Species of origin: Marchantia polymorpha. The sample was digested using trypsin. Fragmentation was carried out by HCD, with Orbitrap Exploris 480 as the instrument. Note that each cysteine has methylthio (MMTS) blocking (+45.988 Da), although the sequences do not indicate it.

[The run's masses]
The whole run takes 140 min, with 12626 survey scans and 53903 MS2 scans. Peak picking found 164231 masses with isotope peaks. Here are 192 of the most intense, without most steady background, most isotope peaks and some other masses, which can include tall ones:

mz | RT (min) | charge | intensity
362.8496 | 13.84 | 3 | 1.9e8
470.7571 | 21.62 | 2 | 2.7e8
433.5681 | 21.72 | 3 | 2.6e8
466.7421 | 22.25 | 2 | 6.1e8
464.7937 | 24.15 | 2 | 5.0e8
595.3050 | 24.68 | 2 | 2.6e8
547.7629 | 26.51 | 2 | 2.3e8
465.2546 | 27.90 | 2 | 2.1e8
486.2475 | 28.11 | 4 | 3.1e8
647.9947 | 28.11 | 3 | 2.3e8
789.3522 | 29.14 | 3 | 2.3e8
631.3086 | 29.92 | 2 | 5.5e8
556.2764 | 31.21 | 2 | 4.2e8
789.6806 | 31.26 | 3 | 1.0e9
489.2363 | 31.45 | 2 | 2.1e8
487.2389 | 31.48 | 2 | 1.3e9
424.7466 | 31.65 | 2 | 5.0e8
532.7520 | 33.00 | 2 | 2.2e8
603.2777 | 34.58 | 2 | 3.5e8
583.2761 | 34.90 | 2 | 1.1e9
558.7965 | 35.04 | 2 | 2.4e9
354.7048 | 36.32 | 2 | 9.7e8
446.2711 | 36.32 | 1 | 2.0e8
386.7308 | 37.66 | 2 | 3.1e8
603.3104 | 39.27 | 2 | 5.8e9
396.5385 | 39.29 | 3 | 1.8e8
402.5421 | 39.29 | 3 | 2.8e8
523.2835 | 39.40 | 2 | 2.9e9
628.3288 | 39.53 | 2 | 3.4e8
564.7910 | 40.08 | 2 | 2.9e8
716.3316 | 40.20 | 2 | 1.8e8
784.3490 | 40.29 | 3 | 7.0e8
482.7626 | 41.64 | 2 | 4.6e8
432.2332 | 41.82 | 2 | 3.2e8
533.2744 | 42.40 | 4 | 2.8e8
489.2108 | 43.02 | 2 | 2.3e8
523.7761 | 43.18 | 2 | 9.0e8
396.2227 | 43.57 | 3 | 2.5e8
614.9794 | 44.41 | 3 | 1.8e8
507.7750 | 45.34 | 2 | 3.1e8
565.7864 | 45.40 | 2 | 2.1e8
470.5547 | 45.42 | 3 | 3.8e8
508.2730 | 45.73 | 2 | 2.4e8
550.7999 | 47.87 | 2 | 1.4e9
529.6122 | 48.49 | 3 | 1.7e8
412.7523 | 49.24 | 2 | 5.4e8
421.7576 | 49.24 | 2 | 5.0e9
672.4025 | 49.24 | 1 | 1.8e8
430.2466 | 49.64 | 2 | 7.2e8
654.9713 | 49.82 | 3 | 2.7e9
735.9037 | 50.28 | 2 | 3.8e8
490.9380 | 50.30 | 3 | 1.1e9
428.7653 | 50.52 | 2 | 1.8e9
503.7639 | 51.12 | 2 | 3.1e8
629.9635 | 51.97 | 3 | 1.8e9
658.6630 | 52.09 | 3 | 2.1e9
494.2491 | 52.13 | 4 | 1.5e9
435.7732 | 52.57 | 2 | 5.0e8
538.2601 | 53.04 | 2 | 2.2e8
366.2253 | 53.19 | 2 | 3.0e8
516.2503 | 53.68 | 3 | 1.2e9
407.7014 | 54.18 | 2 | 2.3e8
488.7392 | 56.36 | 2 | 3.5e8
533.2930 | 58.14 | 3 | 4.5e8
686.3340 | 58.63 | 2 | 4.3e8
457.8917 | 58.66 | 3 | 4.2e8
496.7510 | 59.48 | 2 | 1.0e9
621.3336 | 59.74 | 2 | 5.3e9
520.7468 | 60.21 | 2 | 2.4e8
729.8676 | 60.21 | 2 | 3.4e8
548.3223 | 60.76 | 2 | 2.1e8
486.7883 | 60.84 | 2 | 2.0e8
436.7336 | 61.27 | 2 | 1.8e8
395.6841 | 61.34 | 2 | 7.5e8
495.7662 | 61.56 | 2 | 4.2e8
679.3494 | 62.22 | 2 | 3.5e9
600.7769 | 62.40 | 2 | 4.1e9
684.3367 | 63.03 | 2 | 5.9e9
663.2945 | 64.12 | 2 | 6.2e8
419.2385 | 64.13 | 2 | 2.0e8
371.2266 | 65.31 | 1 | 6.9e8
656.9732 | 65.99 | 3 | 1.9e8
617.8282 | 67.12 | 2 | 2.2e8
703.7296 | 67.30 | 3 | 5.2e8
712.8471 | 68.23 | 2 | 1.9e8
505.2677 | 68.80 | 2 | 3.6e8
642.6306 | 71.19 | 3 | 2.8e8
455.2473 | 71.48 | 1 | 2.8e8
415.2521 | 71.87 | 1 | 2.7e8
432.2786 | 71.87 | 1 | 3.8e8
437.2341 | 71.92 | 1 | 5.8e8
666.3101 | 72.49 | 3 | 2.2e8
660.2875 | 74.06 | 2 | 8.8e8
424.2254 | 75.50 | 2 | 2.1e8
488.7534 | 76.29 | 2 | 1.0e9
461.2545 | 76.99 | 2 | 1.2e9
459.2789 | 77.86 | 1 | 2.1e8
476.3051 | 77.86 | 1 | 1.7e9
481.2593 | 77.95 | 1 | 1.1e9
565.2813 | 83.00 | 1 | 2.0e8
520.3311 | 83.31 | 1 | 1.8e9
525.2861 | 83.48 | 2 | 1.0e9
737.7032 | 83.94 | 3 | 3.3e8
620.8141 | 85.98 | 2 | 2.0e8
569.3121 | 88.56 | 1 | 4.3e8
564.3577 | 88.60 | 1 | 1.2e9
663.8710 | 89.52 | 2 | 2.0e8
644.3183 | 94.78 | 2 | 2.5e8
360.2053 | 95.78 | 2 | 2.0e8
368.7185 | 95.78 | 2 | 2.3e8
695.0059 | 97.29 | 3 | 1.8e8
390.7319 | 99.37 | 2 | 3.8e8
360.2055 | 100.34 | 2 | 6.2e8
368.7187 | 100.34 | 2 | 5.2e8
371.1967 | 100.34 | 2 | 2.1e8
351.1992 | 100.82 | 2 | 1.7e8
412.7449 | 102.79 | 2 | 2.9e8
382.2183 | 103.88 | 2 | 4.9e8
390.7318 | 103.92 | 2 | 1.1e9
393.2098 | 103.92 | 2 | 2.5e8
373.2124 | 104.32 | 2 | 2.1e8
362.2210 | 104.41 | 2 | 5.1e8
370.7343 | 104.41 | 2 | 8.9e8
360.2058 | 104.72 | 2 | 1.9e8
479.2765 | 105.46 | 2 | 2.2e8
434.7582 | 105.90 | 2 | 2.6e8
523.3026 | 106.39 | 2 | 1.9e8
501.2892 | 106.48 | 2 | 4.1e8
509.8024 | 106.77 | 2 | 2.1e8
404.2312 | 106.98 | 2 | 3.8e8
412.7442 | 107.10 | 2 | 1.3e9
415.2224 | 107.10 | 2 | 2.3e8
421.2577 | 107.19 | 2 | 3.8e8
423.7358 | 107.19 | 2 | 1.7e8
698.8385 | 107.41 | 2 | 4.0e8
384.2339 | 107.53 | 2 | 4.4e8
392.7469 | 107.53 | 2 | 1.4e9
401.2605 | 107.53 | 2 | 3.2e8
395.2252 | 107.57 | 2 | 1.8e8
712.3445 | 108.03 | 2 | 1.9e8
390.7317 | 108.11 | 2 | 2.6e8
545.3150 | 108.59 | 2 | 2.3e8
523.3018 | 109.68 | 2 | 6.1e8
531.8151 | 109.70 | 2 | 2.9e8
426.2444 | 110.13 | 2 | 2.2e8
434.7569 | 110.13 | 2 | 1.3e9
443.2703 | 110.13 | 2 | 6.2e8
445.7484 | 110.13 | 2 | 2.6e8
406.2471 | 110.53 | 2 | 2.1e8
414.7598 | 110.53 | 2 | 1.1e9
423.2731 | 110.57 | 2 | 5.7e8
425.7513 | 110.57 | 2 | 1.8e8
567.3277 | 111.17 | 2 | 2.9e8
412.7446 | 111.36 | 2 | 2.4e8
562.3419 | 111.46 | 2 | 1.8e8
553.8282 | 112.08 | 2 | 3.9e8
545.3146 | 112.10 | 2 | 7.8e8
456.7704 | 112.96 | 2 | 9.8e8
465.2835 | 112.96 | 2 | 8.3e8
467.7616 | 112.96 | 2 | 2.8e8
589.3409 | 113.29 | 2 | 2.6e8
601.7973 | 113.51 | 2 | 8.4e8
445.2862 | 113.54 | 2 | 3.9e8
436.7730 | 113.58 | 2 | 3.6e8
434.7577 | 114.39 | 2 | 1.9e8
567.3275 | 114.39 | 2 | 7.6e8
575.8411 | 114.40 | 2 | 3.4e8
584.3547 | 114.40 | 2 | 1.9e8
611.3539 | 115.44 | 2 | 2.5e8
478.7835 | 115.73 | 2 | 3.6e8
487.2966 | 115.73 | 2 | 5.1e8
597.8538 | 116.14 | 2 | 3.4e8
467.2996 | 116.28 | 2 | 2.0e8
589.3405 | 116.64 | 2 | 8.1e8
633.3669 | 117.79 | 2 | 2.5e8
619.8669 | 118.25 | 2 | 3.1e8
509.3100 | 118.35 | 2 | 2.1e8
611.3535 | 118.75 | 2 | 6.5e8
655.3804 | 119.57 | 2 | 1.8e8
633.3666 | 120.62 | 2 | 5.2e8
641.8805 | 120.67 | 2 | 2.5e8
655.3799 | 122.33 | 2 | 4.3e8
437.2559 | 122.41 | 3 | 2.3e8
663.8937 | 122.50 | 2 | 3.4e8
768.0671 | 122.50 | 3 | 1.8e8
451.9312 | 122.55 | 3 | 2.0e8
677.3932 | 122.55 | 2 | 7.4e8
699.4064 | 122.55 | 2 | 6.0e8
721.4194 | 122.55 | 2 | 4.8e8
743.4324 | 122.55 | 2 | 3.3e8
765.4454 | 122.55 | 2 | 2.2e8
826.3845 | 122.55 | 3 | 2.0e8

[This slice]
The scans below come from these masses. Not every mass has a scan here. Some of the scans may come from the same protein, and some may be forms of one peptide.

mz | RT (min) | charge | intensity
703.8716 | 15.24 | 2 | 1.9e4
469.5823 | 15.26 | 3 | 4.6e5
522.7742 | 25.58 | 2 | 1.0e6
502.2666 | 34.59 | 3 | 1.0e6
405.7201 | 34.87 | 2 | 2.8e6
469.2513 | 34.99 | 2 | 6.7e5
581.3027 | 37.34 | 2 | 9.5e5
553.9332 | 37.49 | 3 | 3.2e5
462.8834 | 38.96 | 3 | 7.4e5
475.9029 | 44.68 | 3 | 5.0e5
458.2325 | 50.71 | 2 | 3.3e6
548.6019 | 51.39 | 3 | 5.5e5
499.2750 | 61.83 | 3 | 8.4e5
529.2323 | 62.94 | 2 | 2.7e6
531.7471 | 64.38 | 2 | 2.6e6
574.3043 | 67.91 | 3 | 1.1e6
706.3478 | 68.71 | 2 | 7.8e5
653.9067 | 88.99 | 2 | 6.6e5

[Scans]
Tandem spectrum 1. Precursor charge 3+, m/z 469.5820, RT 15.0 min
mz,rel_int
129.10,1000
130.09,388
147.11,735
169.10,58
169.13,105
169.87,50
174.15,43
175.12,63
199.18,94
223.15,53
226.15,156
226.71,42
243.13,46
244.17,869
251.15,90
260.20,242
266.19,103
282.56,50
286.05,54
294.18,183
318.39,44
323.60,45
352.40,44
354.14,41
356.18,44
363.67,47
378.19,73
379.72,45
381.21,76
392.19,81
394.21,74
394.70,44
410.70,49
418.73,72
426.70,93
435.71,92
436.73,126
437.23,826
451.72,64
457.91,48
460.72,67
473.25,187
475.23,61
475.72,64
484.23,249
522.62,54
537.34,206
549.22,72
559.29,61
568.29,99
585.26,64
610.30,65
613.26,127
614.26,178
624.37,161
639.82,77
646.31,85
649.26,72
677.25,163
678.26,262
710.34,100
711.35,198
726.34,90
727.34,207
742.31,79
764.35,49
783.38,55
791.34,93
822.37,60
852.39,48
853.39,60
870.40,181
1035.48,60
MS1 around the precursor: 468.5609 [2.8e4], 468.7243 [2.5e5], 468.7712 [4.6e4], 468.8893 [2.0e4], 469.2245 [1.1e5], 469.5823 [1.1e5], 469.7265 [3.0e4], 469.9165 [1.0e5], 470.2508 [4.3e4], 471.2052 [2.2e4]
Top candidate: KGSAGTSGHSPPVPK
Confidence: secure, 99%
Also possible: none found
Fragment assignments: y1 147.11, y2 244.17, y5 537.34, y6 624.37, y14^2 639.82, b8 646.31, b9 783.38, b9^2 392.19, b10 870.40, b10^2 435.71, b11^2 484.23, y1-H2O 129.10, y1-NH3 130.09, y2-H2O 226.15, b2-NH3 169.10, b10-H2O 852.39, b10-NH3 853.39, b10-H2O^2 426.70, b11-H2O^2 475.23, b11-NH3^2 475.72, int PPV 294.18, int SPPV 381.21

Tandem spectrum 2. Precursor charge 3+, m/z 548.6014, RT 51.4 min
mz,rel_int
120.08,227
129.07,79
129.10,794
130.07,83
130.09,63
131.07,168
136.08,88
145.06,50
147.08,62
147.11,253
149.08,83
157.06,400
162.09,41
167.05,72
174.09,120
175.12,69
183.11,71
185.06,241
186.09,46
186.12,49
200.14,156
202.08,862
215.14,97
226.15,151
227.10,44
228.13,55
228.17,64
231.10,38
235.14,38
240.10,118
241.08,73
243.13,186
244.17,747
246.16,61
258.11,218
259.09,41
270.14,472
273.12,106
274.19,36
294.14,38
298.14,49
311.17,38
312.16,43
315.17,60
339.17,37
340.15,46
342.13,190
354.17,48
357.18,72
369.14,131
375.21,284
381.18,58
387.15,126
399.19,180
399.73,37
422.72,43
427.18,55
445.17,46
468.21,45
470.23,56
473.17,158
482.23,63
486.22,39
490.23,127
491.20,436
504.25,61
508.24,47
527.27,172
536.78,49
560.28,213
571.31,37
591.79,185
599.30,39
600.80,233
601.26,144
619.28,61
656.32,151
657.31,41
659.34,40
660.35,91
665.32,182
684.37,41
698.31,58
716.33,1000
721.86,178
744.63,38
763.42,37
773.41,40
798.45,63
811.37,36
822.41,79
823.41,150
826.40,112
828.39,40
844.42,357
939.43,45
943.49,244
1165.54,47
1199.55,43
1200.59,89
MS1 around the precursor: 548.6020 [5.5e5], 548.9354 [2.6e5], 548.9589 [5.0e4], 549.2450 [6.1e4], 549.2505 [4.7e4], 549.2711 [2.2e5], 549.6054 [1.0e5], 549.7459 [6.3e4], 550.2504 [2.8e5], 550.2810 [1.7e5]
Top candidate: SNLEEQVKPEDMPK
Confidence: secure, 99%
Also possible: none found
Fragment assignments: y1 147.11, y2 244.17, y3 375.21, y4 490.23, y5 619.28, y6 716.33, y7 844.42, y7^2 422.72, y8 943.49, y10 1200.59, y10^2 600.80, y11^2 665.32, y12^2 721.86, b2 202.08, b3 315.17, y1-H2O 129.10, y1-NH3 130.09, y2-H2O 226.15, y5-H2O 601.26, y6-H2O 698.31, y9-H2O^2 527.27, y10-H2O^2 591.79, y11-H2O^2 656.32, b2-NH3 185.06, b3-NH3 298.14, b4-NH3 427.18, a2 174.09, int NL-CO 200.14, int LE-CO 215.14, int PE 227.10, int NL 228.13, int VK 228.17, int EE-CO 231.10, int EQ-H2O 240.10, int EE-H2O 241.08, int LE 243.13, int EQ 258.11, int EE 259.09, int NLE-H2O 339.17, int PED 342.13, int NLE 357.18, int EEQ-H2O 369.14, int EEQ 387.15, int KPED 470.23, int PEDM 473.17, int NLEE 486.22

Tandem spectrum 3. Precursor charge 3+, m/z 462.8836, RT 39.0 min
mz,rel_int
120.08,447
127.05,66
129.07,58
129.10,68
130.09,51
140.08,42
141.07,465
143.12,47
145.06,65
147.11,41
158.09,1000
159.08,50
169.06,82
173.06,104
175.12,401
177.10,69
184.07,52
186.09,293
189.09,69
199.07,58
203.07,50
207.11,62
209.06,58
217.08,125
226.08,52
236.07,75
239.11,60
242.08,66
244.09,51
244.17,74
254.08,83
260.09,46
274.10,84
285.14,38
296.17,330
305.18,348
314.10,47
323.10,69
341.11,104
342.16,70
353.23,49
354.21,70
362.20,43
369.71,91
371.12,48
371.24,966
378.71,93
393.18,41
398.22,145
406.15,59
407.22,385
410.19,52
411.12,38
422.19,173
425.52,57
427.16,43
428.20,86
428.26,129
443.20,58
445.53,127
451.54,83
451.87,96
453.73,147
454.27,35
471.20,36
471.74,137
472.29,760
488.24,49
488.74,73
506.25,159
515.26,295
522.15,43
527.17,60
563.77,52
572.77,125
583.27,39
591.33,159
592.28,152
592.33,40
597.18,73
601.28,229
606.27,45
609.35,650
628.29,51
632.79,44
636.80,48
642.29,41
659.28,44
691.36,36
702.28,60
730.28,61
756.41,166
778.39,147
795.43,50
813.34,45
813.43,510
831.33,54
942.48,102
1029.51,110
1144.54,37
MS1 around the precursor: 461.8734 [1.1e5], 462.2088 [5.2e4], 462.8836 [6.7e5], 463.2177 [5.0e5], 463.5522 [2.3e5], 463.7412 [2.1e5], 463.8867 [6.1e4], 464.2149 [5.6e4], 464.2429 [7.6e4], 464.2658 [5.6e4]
Top candidate: NAGDSEGFHTPVR
Confidence: secure, 99%
Also possible: none found
Fragment assignments: y1 175.12, y3 371.24, y4 472.29, y5 609.35, y5^2 305.18, y6 756.41, y6^2 378.71, y7 813.43, y7^2 407.22, y8 942.48, y8^2 471.74, y9 1029.51, y9^2 515.26, y10 1144.54, y10^2 572.77, y11^2 601.28, y12^2 636.80, b2 186.09, y3-H2O 353.23, y3-NH3 354.21, y4-H2O 454.27, y5-H2O 591.33, y5-H2O^2 296.17, y6-H2O^2 369.71, y7-H2O 795.43, y7-H2O^2 398.22, y9-H2O^2 506.25, y10-H2O^2 563.77, y11-H2O^2 592.28, b2-NH3 169.06, b3-NH3 226.08, b4-NH3 341.11, b5-H2O 427.16, a2 158.09, int AG 129.07, int GD-CO 145.06, int GD 173.06, int SE-CO 189.09, int SE-H2O 199.07, int DS 203.07, int SE 217.08, int HT 239.11, int GDS-H2O 242.08, int AGD 244.09, int GDS 260.09, int SEG 274.10, int FH 285.14, int GFH 342.16, int GFHT 443.20, int EGFH 471.20, F immonium 120.08

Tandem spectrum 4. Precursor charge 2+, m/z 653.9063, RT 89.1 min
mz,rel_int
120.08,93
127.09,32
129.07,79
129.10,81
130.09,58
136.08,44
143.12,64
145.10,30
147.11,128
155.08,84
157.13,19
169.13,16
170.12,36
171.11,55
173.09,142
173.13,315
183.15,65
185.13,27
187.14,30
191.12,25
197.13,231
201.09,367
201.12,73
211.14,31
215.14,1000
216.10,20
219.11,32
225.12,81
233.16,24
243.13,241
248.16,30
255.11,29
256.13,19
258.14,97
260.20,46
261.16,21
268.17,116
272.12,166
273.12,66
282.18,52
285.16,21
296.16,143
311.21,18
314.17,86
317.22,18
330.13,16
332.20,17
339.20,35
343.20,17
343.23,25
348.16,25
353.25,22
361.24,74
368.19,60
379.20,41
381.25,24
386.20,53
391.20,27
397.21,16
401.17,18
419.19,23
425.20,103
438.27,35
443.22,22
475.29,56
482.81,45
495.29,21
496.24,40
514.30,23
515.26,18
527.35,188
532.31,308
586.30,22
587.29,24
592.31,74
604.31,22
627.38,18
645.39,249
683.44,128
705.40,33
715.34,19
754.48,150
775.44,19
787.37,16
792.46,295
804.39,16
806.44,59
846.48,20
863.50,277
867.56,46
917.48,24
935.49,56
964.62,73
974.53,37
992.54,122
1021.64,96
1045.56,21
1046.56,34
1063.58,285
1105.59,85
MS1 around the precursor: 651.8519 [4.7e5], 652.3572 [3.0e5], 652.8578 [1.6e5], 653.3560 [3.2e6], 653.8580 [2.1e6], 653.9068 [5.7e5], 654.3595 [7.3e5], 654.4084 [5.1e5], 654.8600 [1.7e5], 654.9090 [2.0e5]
Top candidate: ATIGPLAGVPIAVK
Confidence: secure, 99%
Also possible: none found
Fragment assignments: y1 147.11, y3 317.22, y5 527.35, y7 683.44, y8 754.48, y9 867.56, y10 964.62, y10^2 482.81, y11 1021.64, b2 173.09, b4 343.20, y1-H2O 129.10, y1-NH3 130.09, b2-H2O 155.08, b3-H2O 268.17, a2 145.10, p-NH3^2 645.39
Another precursor seems to contribute: EIAEAFLGNTIK, charge 2, m/z 653.36; its peaks: b2 243.13, y2 260.20, b3 314.17, y3 361.24, b4 443.22, y4 475.29, y5 532.31, y7 792.46, y8 863.50, y9 992.54, y10 1063.58

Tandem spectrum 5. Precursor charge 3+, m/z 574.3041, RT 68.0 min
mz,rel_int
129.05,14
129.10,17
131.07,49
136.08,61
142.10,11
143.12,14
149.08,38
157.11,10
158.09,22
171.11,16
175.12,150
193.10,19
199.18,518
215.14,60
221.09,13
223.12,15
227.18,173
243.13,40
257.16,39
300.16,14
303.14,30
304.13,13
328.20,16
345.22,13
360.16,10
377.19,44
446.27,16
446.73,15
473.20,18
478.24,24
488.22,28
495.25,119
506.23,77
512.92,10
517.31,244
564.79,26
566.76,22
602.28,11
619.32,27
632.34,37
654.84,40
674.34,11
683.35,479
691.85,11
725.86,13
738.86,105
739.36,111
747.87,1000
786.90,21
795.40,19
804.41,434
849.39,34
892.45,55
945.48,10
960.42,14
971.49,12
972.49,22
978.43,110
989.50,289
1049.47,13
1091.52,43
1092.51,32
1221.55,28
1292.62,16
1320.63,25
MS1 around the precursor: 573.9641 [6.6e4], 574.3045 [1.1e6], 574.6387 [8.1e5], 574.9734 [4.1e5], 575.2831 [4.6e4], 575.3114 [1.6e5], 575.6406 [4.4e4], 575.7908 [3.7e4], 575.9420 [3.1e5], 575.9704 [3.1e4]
Top candidate: ILEGYRPPYDATAVR
Confidence: secure, 99%
Also possible: none found
Fragment assignments: y1 175.12, y3 345.22, y4 446.27, y5 517.31, y6 632.34, y7 795.40, y8 892.45, y8^2 446.73, y9 989.50, y9^2 495.25, y11^2 654.84, y12^2 683.35, y13^2 747.87, y14^2 804.41, b2 227.18, y1-H2O 157.11, y1-NH3 158.09, y2-NH3 257.16, y3-NH3 328.20, y9-H2O 971.49, y10-NH3^2 564.79, y12-H2O^2 674.34, y13-H2O^2 738.86, a2 199.18, int AV-CO 143.12, int AV 171.11, int GY-CO 193.10, int LE-CO 215.14, int GY 221.09, int LE 243.13, int LEG 300.16, int GYR 377.19, int PPYD 473.20, int EGYR 506.23, Y immonium 136.08, y13-H2O^2+i 739.36

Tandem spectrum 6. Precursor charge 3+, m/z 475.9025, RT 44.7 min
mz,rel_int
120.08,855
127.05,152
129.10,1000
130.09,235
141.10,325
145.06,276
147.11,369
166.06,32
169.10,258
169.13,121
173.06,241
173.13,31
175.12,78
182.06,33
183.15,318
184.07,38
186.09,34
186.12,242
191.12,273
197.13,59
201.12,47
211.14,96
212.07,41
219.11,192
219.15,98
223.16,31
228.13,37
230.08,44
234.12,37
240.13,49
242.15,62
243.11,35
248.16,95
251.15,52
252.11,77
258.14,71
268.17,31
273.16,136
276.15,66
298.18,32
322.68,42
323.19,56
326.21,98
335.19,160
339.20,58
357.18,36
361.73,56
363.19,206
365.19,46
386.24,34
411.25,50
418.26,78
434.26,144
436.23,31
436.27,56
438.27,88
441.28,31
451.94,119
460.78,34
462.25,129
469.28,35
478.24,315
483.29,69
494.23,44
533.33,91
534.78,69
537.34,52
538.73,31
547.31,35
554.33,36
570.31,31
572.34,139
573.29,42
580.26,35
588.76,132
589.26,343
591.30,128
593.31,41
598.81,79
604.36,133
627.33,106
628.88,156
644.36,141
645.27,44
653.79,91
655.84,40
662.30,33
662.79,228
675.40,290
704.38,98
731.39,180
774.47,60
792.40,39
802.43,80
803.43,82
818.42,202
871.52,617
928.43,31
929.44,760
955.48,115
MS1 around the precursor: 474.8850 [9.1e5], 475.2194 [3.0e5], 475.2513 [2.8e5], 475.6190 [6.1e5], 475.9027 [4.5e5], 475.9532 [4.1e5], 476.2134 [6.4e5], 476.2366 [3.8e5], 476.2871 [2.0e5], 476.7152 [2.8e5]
Top candidate: DGGGAIHNIEVSEK
Confidence: secure, 99%
Also possible: none found
Fragment assignments: y1 147.11, y2 276.15, y3 363.19, y4 462.25, y5 591.30, y6 704.38, y7 818.42, y8 955.48, y8^2 478.24, y9^2 534.78, y10^2 570.31, y11^2 598.81, y12^2 627.33, y13^2 655.84, b2 173.06, b3 230.08, y1-H2O 129.10, y1-NH3 130.09, y2-H2O 258.14, y5-H2O 573.29, b3-H2O 212.07, a2 145.06, int GGA 186.09, int GAI 242.15, int GGGA 243.11, int NIE 357.18, int IHN 365.19, int AIHN 436.23, int HNIE 494.23
Another precursor seems to contribute: APLSGKPVAAVVSTK, charge 3, m/z 475.62; its peaks: b2 169.10, y2 248.16, y3 335.19, y4 434.26, y5 533.33, b6 554.33, y6 604.36, y7 675.40, y8 774.47, y9 871.52

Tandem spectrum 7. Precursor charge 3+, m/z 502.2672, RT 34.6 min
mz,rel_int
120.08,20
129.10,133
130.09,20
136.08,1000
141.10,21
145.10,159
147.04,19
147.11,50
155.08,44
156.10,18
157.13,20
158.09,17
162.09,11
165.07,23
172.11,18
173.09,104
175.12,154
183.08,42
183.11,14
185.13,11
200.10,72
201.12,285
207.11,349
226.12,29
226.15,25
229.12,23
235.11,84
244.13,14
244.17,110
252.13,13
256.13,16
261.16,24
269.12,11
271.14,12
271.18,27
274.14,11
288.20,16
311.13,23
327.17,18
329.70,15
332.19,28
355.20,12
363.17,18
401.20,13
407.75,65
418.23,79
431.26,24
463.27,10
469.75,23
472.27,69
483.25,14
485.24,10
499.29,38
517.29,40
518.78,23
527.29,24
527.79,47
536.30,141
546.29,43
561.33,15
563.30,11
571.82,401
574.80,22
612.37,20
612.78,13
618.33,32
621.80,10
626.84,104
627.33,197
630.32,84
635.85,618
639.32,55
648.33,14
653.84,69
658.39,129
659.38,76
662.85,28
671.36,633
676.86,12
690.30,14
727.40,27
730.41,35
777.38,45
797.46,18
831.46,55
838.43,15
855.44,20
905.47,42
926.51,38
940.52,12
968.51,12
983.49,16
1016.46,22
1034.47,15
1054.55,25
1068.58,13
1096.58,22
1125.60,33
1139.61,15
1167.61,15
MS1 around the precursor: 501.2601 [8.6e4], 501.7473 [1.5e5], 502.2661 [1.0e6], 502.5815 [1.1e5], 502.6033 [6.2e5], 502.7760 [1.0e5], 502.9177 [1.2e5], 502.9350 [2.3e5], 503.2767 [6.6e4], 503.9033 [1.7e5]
Top candidate: YAQAQERPSSVIR
Confidence: secure, 99%
Also possible: none found
Fragment assignments: y1 175.12, y2 288.20, y5 561.33, y6 658.39, y6^2 329.70, y7^2 407.75, y8^2 472.27, y9^2 536.30, y10^2 571.82, y11^2 635.85, y12^2 671.36, b2 235.11, b3 363.17, y1-NH3 158.09, y2-NH3 271.18, y7-NH3 797.46, y8-NH3 926.51, y8-H2O^2 463.27, y9-H2O^2 527.29, y9-NH3^2 527.79, y10-NH3 1125.60, y10-NH3^2 563.30, y11-H2O^2 626.84, y11-NH3^2 627.33, y12-NH3^2 662.85, a2 207.11, int AQ-CO 172.11, int AQ 200.10, int SSV-H2O 256.13, int AQA 271.14, int SSV 274.14, Y immonium 136.08

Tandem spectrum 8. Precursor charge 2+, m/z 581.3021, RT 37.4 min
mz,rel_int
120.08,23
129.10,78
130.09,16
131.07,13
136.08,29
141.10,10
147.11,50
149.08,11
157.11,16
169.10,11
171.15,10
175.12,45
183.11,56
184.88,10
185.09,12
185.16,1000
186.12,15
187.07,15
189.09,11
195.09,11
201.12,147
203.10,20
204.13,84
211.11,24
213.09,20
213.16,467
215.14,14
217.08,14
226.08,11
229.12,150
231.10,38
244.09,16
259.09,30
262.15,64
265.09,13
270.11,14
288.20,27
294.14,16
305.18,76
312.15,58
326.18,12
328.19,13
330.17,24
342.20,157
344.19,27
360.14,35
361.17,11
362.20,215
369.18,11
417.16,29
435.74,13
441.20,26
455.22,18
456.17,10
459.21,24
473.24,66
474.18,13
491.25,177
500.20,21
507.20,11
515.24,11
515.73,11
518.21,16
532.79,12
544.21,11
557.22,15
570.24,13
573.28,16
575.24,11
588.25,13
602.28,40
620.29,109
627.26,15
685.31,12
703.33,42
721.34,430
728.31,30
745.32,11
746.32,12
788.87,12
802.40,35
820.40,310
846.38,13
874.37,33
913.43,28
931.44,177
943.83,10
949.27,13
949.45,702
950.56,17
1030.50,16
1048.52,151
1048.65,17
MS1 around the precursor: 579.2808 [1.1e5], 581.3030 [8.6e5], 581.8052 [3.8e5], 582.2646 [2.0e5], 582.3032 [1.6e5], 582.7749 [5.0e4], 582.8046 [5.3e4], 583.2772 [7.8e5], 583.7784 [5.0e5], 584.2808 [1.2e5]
Top candidate: IVEVTEEGTGK
Confidence: secure, 99%
Also possible: none found
Fragment assignments: y1 147.11, y2 204.13, y3 305.18, y4 362.20, y5 491.25, y6 620.29, y7 721.34, y7^2 361.17, y8 820.40, y9 949.45, y10 1048.52, b2 213.16, b3 342.20, y1-H2O 129.10, y1-NH3 130.09, y2-H2O 186.12, y4-H2O 344.19, y5-H2O 473.24, y6-H2O 602.28, y7-H2O 703.33, y8-H2O 802.40, y9-H2O 931.44, y10-H2O 1030.50, a2 185.16, int VT-H2O 183.11, int EG 187.07, int VT 201.12, int TE-CO 203.10, int VE-H2O 211.11, int TE-H2O 213.09, int VE 229.12, int TE 231.10, int EE 259.09, int EVT-H2O 312.15, int VEV 328.19, int EVT 330.17, int TEE 360.14, int TEEG 417.16, int EVTE 459.21

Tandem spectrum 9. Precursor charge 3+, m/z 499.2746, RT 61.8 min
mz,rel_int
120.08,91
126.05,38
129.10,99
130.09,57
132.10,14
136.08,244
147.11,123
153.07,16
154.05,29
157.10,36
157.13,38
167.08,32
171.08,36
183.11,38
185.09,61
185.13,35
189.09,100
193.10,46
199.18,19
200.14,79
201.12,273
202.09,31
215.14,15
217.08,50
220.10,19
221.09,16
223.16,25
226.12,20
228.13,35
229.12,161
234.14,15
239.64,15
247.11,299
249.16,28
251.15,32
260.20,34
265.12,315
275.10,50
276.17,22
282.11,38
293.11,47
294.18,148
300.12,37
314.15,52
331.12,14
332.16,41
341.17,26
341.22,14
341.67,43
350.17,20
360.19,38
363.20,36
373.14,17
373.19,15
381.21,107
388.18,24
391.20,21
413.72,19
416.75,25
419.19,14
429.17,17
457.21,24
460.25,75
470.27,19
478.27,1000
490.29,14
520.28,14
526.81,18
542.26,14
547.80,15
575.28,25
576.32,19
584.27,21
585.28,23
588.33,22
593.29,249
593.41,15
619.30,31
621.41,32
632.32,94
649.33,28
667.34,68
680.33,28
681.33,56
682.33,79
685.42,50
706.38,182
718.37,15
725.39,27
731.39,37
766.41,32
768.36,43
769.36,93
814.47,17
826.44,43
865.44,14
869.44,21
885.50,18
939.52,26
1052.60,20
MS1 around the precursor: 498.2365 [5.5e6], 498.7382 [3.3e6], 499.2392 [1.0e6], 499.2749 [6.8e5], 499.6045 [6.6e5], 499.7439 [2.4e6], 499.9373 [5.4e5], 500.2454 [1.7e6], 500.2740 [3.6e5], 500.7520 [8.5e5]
Top candidate: SENILLTHELQAK
Confidence: probable, 90%
Also possible: none found
Fragment assignments: y1 147.11, y5 588.33, y6 725.39, y6^2 363.20, y7 826.44, y7^2 413.72, y8 939.52, y8^2 470.27, y9 1052.60, y9^2 526.81, b2 217.08, b3 331.12, y1-H2O 129.10, y1-NH3 130.09, y2-H2O 200.14, y2-NH3 201.12, a2 189.09
Another precursor seems to contribute: HILSSEVVGAEDLK, charge 3, m/z 499.60; its peaks: b2 251.15, y2 260.20, y6 632.32, b6 667.34, y7 731.39, b7 766.41

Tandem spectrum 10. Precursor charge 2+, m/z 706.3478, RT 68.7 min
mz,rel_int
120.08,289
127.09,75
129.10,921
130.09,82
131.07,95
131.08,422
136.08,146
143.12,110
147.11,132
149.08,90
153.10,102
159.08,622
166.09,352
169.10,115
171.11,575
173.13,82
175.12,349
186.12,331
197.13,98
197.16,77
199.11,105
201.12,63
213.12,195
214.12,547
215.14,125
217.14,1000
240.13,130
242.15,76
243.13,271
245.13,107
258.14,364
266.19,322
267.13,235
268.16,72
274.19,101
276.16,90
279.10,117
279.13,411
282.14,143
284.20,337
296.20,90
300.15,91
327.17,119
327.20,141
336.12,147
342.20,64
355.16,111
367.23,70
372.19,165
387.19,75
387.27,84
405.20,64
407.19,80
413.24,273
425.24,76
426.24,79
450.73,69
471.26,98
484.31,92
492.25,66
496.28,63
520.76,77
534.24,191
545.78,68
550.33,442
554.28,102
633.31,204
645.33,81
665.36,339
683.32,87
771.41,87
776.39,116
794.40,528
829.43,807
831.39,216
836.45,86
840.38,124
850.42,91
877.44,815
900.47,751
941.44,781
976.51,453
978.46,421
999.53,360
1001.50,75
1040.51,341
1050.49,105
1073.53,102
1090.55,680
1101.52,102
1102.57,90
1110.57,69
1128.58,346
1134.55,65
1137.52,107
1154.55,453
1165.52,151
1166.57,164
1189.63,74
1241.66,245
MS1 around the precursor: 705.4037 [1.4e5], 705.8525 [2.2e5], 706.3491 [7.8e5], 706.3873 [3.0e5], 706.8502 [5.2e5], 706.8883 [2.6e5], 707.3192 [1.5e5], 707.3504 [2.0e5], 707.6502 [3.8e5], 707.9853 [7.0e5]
Top candidate: SAVNVM(+15.99)EDYLVR
Confidence: secure, 99%
Also possible: none found
Fragment assignments: y1 175.12, y2 274.19, y3 387.27, y4 550.33, y5 665.36, y6 794.40, y7 941.44, y8 1040.51, y8^2 520.76, y9 1154.55, b2 159.08, b3 258.14, b4 372.19, b5 471.26, y6-H2O 776.39, y7-CH4SO 877.44, y8-CH4SO 976.51, y9-CH4SO 1090.55, y9-NH3 1137.52, y10-CH4SO 1189.63, b3-H2O 240.13, b4-NH3 355.16, a2 131.08, Y immonium 136.08
Another precursor seems to contribute: YDGVFGEAQEAAR, charge 2, m/z 706.82; its peaks: b2 279.10, b3 336.12, y6 645.33, y8 831.39, y9 978.46, y11 1134.55

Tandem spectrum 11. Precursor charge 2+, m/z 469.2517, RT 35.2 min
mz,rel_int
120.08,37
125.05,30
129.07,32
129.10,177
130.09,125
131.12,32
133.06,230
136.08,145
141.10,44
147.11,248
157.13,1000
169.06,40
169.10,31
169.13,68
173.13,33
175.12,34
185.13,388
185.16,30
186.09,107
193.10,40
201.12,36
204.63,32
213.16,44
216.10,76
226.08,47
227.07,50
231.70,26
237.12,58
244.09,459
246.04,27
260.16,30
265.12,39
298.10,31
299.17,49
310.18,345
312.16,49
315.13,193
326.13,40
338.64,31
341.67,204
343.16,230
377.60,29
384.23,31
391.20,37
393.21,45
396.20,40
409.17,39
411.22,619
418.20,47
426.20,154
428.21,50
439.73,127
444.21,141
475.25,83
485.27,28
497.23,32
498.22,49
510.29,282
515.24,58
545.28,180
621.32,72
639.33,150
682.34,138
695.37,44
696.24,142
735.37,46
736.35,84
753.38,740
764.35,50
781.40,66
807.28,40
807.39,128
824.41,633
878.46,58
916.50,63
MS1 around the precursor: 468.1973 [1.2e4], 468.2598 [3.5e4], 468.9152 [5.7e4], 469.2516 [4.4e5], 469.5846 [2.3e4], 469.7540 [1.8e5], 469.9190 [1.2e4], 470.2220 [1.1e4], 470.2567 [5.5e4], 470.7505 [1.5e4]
Top candidate: LANEVTYK
Confidence: secure, 99%
Also possible: none found
Fragment assignments: y1 147.11, y2 310.18, y3 411.22, y4 510.29, y5 639.33, y6 753.38, y7 824.41, b2 185.13, b3 299.17, b4 428.21, y1-H2O 129.10, y1-NH3 130.09, y3-H2O 393.21, y5-H2O 621.32, y6-H2O 735.37, y6-NH3 736.35, y7-NH3 807.39, a2 157.13, int VT-CO 173.13, int AN 186.09, int VT 201.12, int NE-CO 216.10, int NE-H2O 226.08, int TY-CO 237.12, int NE 244.09, int TY 265.12, int ANE 315.13, int NEV 343.16, int NEVT 444.21, Y immonium 136.08

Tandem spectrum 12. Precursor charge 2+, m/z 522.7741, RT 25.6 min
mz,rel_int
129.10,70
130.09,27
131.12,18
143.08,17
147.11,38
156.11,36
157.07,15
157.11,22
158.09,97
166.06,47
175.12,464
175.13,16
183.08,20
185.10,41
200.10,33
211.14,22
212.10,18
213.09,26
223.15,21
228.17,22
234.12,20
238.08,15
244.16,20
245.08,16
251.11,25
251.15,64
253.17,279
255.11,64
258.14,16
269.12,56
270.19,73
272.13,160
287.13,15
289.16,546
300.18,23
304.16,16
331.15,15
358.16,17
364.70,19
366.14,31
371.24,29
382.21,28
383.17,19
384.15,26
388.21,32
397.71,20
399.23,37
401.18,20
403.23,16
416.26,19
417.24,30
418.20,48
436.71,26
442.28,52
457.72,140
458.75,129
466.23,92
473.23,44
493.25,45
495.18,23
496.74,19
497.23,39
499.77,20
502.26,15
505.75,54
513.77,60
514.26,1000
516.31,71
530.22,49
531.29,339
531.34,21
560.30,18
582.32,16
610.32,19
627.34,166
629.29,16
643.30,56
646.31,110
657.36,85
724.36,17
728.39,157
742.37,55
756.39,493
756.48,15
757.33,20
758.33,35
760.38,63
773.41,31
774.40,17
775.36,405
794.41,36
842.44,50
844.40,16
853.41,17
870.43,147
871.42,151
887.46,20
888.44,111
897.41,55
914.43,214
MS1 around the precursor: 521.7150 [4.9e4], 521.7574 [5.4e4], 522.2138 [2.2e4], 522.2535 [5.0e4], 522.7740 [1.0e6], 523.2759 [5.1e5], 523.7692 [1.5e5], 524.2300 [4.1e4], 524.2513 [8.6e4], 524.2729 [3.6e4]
Top candidate: IREDLENR
Confidence: secure, 99%
Also possible: none found
Fragment assignments: y1 175.12, y2 289.16, y3 418.20, y4 531.29, y5 646.31, y6 775.36, y7^2 466.23, b2 270.19, b3 399.23, b4 514.26, b5 627.34, b6 756.39, b7 870.43, y1-H2O 157.11, y1-NH3 158.09, y2-NH3 272.13, y3-NH3 401.18, y5-NH3 629.29, y6-NH3 758.33, y7-NH3 914.43, y7-NH3^2 457.72, b2-NH3 253.17, b3-NH3 382.21, b4-NH3 497.23, b5-NH3 610.32, b7-NH3 853.41, a3 371.24, a6 728.39, a7 842.44, p-H2O^2 513.77, int ED 245.08, int EDL 358.16

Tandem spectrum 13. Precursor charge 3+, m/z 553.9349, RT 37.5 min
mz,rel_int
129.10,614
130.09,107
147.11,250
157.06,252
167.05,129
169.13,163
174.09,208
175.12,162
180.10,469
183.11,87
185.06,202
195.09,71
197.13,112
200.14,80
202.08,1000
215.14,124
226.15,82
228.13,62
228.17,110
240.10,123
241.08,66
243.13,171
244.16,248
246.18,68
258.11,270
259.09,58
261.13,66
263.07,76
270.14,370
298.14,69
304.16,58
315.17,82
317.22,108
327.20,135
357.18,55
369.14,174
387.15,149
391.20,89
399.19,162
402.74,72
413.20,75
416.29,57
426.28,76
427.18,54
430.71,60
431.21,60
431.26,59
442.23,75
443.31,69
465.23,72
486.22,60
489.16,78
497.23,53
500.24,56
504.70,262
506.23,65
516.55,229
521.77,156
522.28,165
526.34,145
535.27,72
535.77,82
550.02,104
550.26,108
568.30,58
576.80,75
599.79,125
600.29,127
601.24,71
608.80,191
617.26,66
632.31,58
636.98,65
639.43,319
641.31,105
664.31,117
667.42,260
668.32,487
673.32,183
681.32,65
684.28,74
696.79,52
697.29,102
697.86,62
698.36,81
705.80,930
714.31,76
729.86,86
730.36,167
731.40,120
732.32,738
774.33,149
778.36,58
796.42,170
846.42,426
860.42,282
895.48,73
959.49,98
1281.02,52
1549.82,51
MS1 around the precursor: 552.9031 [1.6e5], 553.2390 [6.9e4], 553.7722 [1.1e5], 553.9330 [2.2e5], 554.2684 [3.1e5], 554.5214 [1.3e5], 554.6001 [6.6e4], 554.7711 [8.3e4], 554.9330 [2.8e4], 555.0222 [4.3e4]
Compared with scan 2, this peptide measures about 16.00 Da heavier. The peaks in common include scan 2's b2, b3, y1 and y2. Moved by the same mass, divided by the ion's charge: that scan's y3 to 391.20, y4 to 506.23, y6 to 732.32, y7 to 860.42, y7^2 to 430.71.
Top candidate: SNLEEQVKPEDM(+15.99)PK
Confidence: secure, 99%
Also possible: none found
Fragment assignments: y1 147.11, y2 244.16, y3 391.20, y4 506.23, y6 732.32, y7 860.42, y7^2 430.71, y8 959.49, y10^2 608.80, y11^2 673.32, y12^2 729.86, b2 202.08, b3 315.17, y1-H2O 129.10, y1-NH3 130.09, y2-H2O 226.15, y3-CH4SO 327.20, y4-CH4SO 442.23, y5-H2O 617.26, y6-CH4SO 668.32, y6-H2O 714.31, y7-CH4SO 796.42, y8-CH4SO 895.48, y9-H2O^2 535.27, y9-NH3^2 535.77, y10-CH4SO^2 576.80, y10-H2O^2 599.79, y11-H2O^2 664.31, y12-CH4SO^2 697.86, y13-NH3^2 778.36, b2-NH3 185.06, b3-NH3 298.14, b4-NH3 427.18, b6-NH3 684.28, a2 174.09, int NLE 357.18, int EEQ-H2O 369.14, int EEQ 387.15, int NLEE 486.22, int PEDM(+15.99) 489.16, int LEEQ 500.24, y7^2+i 431.21, y10-H2O^2+i 600.29, y12-CH4SO^2+i 698.36

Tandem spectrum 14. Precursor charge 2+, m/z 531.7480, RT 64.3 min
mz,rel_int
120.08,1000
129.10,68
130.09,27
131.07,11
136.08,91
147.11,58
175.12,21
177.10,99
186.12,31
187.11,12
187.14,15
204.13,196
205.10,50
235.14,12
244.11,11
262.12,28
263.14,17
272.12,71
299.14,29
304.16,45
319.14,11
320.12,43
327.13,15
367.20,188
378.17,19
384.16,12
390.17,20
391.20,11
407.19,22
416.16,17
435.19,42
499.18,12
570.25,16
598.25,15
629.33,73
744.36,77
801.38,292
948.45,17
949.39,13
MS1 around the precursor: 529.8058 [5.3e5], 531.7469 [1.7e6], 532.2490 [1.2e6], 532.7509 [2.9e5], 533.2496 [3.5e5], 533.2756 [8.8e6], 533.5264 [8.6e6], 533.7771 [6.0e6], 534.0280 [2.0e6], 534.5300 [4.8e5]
Top candidate: GGFGDVYYGK
Confidence: secure, 99%
Also possible: none found
Fragment assignments: y1 147.11, y2 204.13, y3 367.20, y5 629.33, y6 744.36, y7 801.38, y8 948.45, b3 262.12, b4 319.14, y1-H2O 129.10, y1-NH3 130.09, y2-H2O 186.12, y2-NH3 187.11, b3-H2O 244.11, b5-H2O 416.16, int GF-CO 177.10, int GF 205.10, int VY-CO 235.14, int VY 263.14, int GDV 272.12, int YY-CO 299.14, int FGD 320.12, int YY 327.13, int DVY 378.17, int YYG 384.16, int GDVY 435.19, F immonium 120.08, Y immonium 136.08

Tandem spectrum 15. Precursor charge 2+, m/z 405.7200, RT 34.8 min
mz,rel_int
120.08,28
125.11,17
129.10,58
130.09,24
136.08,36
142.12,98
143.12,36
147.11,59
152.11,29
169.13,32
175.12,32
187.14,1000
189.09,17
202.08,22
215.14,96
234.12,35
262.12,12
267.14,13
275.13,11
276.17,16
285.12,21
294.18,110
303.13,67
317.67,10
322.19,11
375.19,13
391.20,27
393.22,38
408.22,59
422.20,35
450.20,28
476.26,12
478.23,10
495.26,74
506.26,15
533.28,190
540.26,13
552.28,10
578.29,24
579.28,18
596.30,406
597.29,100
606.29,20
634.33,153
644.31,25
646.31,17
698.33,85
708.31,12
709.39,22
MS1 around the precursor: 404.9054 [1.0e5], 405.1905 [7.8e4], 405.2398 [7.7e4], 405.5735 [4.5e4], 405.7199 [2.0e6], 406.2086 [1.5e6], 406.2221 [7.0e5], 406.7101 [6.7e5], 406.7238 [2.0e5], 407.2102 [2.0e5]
Top candidate: TITSNFK
Confidence: secure, 99%
Also possible: none found
Fragment assignments: y1 147.11, y2 294.18, y3 408.22, y4 495.26, y5 596.30, y6 709.39, b2 215.14, y1-H2O 129.10, y1-NH3 130.09, y2-H2O 276.17, y3-NH3 391.20, y4-NH3 478.23, y5-H2O 578.29, y5-NH3 579.28, b6-H2O 646.31, a2 187.14, int TS 189.09, int SN 202.08, int NF-CO 234.12, int NF 262.12, int TSN-H2O 285.12, int TSN 303.13, int TSNF 450.20, F immonium 120.08

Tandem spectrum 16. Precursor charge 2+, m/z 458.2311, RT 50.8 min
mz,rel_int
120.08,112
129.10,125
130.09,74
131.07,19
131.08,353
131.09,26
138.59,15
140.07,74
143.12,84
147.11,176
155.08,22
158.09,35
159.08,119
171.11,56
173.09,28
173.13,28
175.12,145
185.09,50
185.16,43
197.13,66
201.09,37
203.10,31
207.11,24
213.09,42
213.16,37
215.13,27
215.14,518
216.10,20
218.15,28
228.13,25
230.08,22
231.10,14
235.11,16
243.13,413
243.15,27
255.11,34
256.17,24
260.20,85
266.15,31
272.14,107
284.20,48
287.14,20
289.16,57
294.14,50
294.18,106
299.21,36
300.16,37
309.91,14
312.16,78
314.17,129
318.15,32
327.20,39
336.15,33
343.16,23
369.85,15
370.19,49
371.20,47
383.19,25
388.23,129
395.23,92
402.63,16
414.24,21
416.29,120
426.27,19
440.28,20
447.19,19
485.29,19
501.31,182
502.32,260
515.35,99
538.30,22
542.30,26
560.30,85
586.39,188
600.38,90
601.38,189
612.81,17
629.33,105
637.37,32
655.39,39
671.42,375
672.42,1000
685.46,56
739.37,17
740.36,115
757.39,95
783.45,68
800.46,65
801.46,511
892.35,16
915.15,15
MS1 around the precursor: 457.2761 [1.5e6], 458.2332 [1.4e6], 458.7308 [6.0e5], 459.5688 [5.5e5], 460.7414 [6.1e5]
Top candidate: SAQSFTFK
Confidence: secure, 99%
Also possible: none found
Fragment assignments: y1 147.11, y2 294.18, y3 395.23, y4 542.30, y5 629.33, y6 757.39, b2 159.08, b3 287.14, y1-H2O 129.10, y1-NH3 130.09, y6-H2O 739.37, y6-NH3 740.36, y6-H2O^2 370.19, a2 131.08, F immonium 120.08
Another precursor seems to contribute: IEAVLVNR, charge 2, m/z 457.28; its peaks: y1 175.12, b2 243.13, y2 289.16, b3 314.17, y3 388.23, y4 501.31, y5 600.38, y6 671.42, y7 800.46

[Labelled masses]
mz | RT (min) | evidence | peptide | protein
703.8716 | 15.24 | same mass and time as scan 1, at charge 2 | KGSAGTSGHSPPVPK | DNA helicase (A0A176VR81)
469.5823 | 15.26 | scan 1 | KGSAGTSGHSPPVPK | DNA helicase (A0A176VR81)
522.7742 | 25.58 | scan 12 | IREDLENR | GATA
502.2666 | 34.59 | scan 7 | YAQAQERPSSVIR | GATA
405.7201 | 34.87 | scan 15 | TITSNFK | Protein kinase domain-containing protein (A0A2R6VYI7)
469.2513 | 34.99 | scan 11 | LANEVTYK | DNA helicase (A0A176VR81)
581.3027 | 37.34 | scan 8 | IVEVTEEGTGK | Nucleolar 27S pre-rRNA processing Urb2/Npa2 C-terminal domain-containing protein (A0AAF6B2Q7)
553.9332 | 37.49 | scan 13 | SNLEEQVKPEDM(+15.99)PK | Protein kinase domain-containing protein (A0A2R6VYI7)
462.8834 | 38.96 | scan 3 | NAGDSEGFHTPVR | Nucleolar 27S pre-rRNA processing Urb2/Npa2 C-terminal domain-containing protein (A0AAF6B2Q7)
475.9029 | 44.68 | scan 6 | DGGGAIHNIEVSEK | Nucleolar 27S pre-rRNA processing Urb2/Npa2 C-terminal domain-containing protein (A0AAF6B2Q7)
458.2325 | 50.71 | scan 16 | SAQSFTFK | Protein kinase domain-containing protein (A0A2R6VYI7)
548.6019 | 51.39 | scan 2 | SNLEEQVKPEDMPK | Protein kinase domain-containing protein (A0A2R6VYI7)
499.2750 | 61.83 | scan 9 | SENILLTHELQAK | Protein kinase domain-containing protein (A0A2R6VYI7)
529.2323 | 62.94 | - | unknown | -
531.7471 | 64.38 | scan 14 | GGFGDVYYGK | Protein kinase domain-containing protein (A0A2R6VYI7)
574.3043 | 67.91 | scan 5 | ILEGYRPPYDATAVR | GATA
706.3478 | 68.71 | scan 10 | SAVNVM(+15.99)EDYLVR | GATA
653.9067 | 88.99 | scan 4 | ATIGPLAGVPIAVK | GATA

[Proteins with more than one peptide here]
- Scans 1 and 11: 2 peptides of DNA helicase (AXG93_2318s1130, A0A176VR81). These scans cover residues 5-19 and 151-158 of its 665 residues.
- Scans 2, 9, 13, 14, 15 and 16: 5 peptides of Protein kinase domain-containing protein (MARPO_0652s0001, A0A2R6VYI7). These scans cover residues 277-298, 302-308, 314-323 and 449-461 of its 660 residues.
- Scans 3, 6 and 8: 3 peptides of Nucleolar 27S pre-rRNA processing Urb2/Npa2 C-terminal domain-containing protein (Mp_3g19910, A0AAF6B2Q7). These scans cover residues 34-46, 51-64 and 549-559 of its 2366 residues.
- Scans 4, 5, 7, 10 and 12: 5 peptides of Glutamyl-tRNA(Gln) amidotransferase subunit A, chloroplastic/mitochondrial (GATA, A0A176WIP2). These scans cover residues 50-62, 64-71, 74-85, 118-131 and 147-161 of its 1174 residues.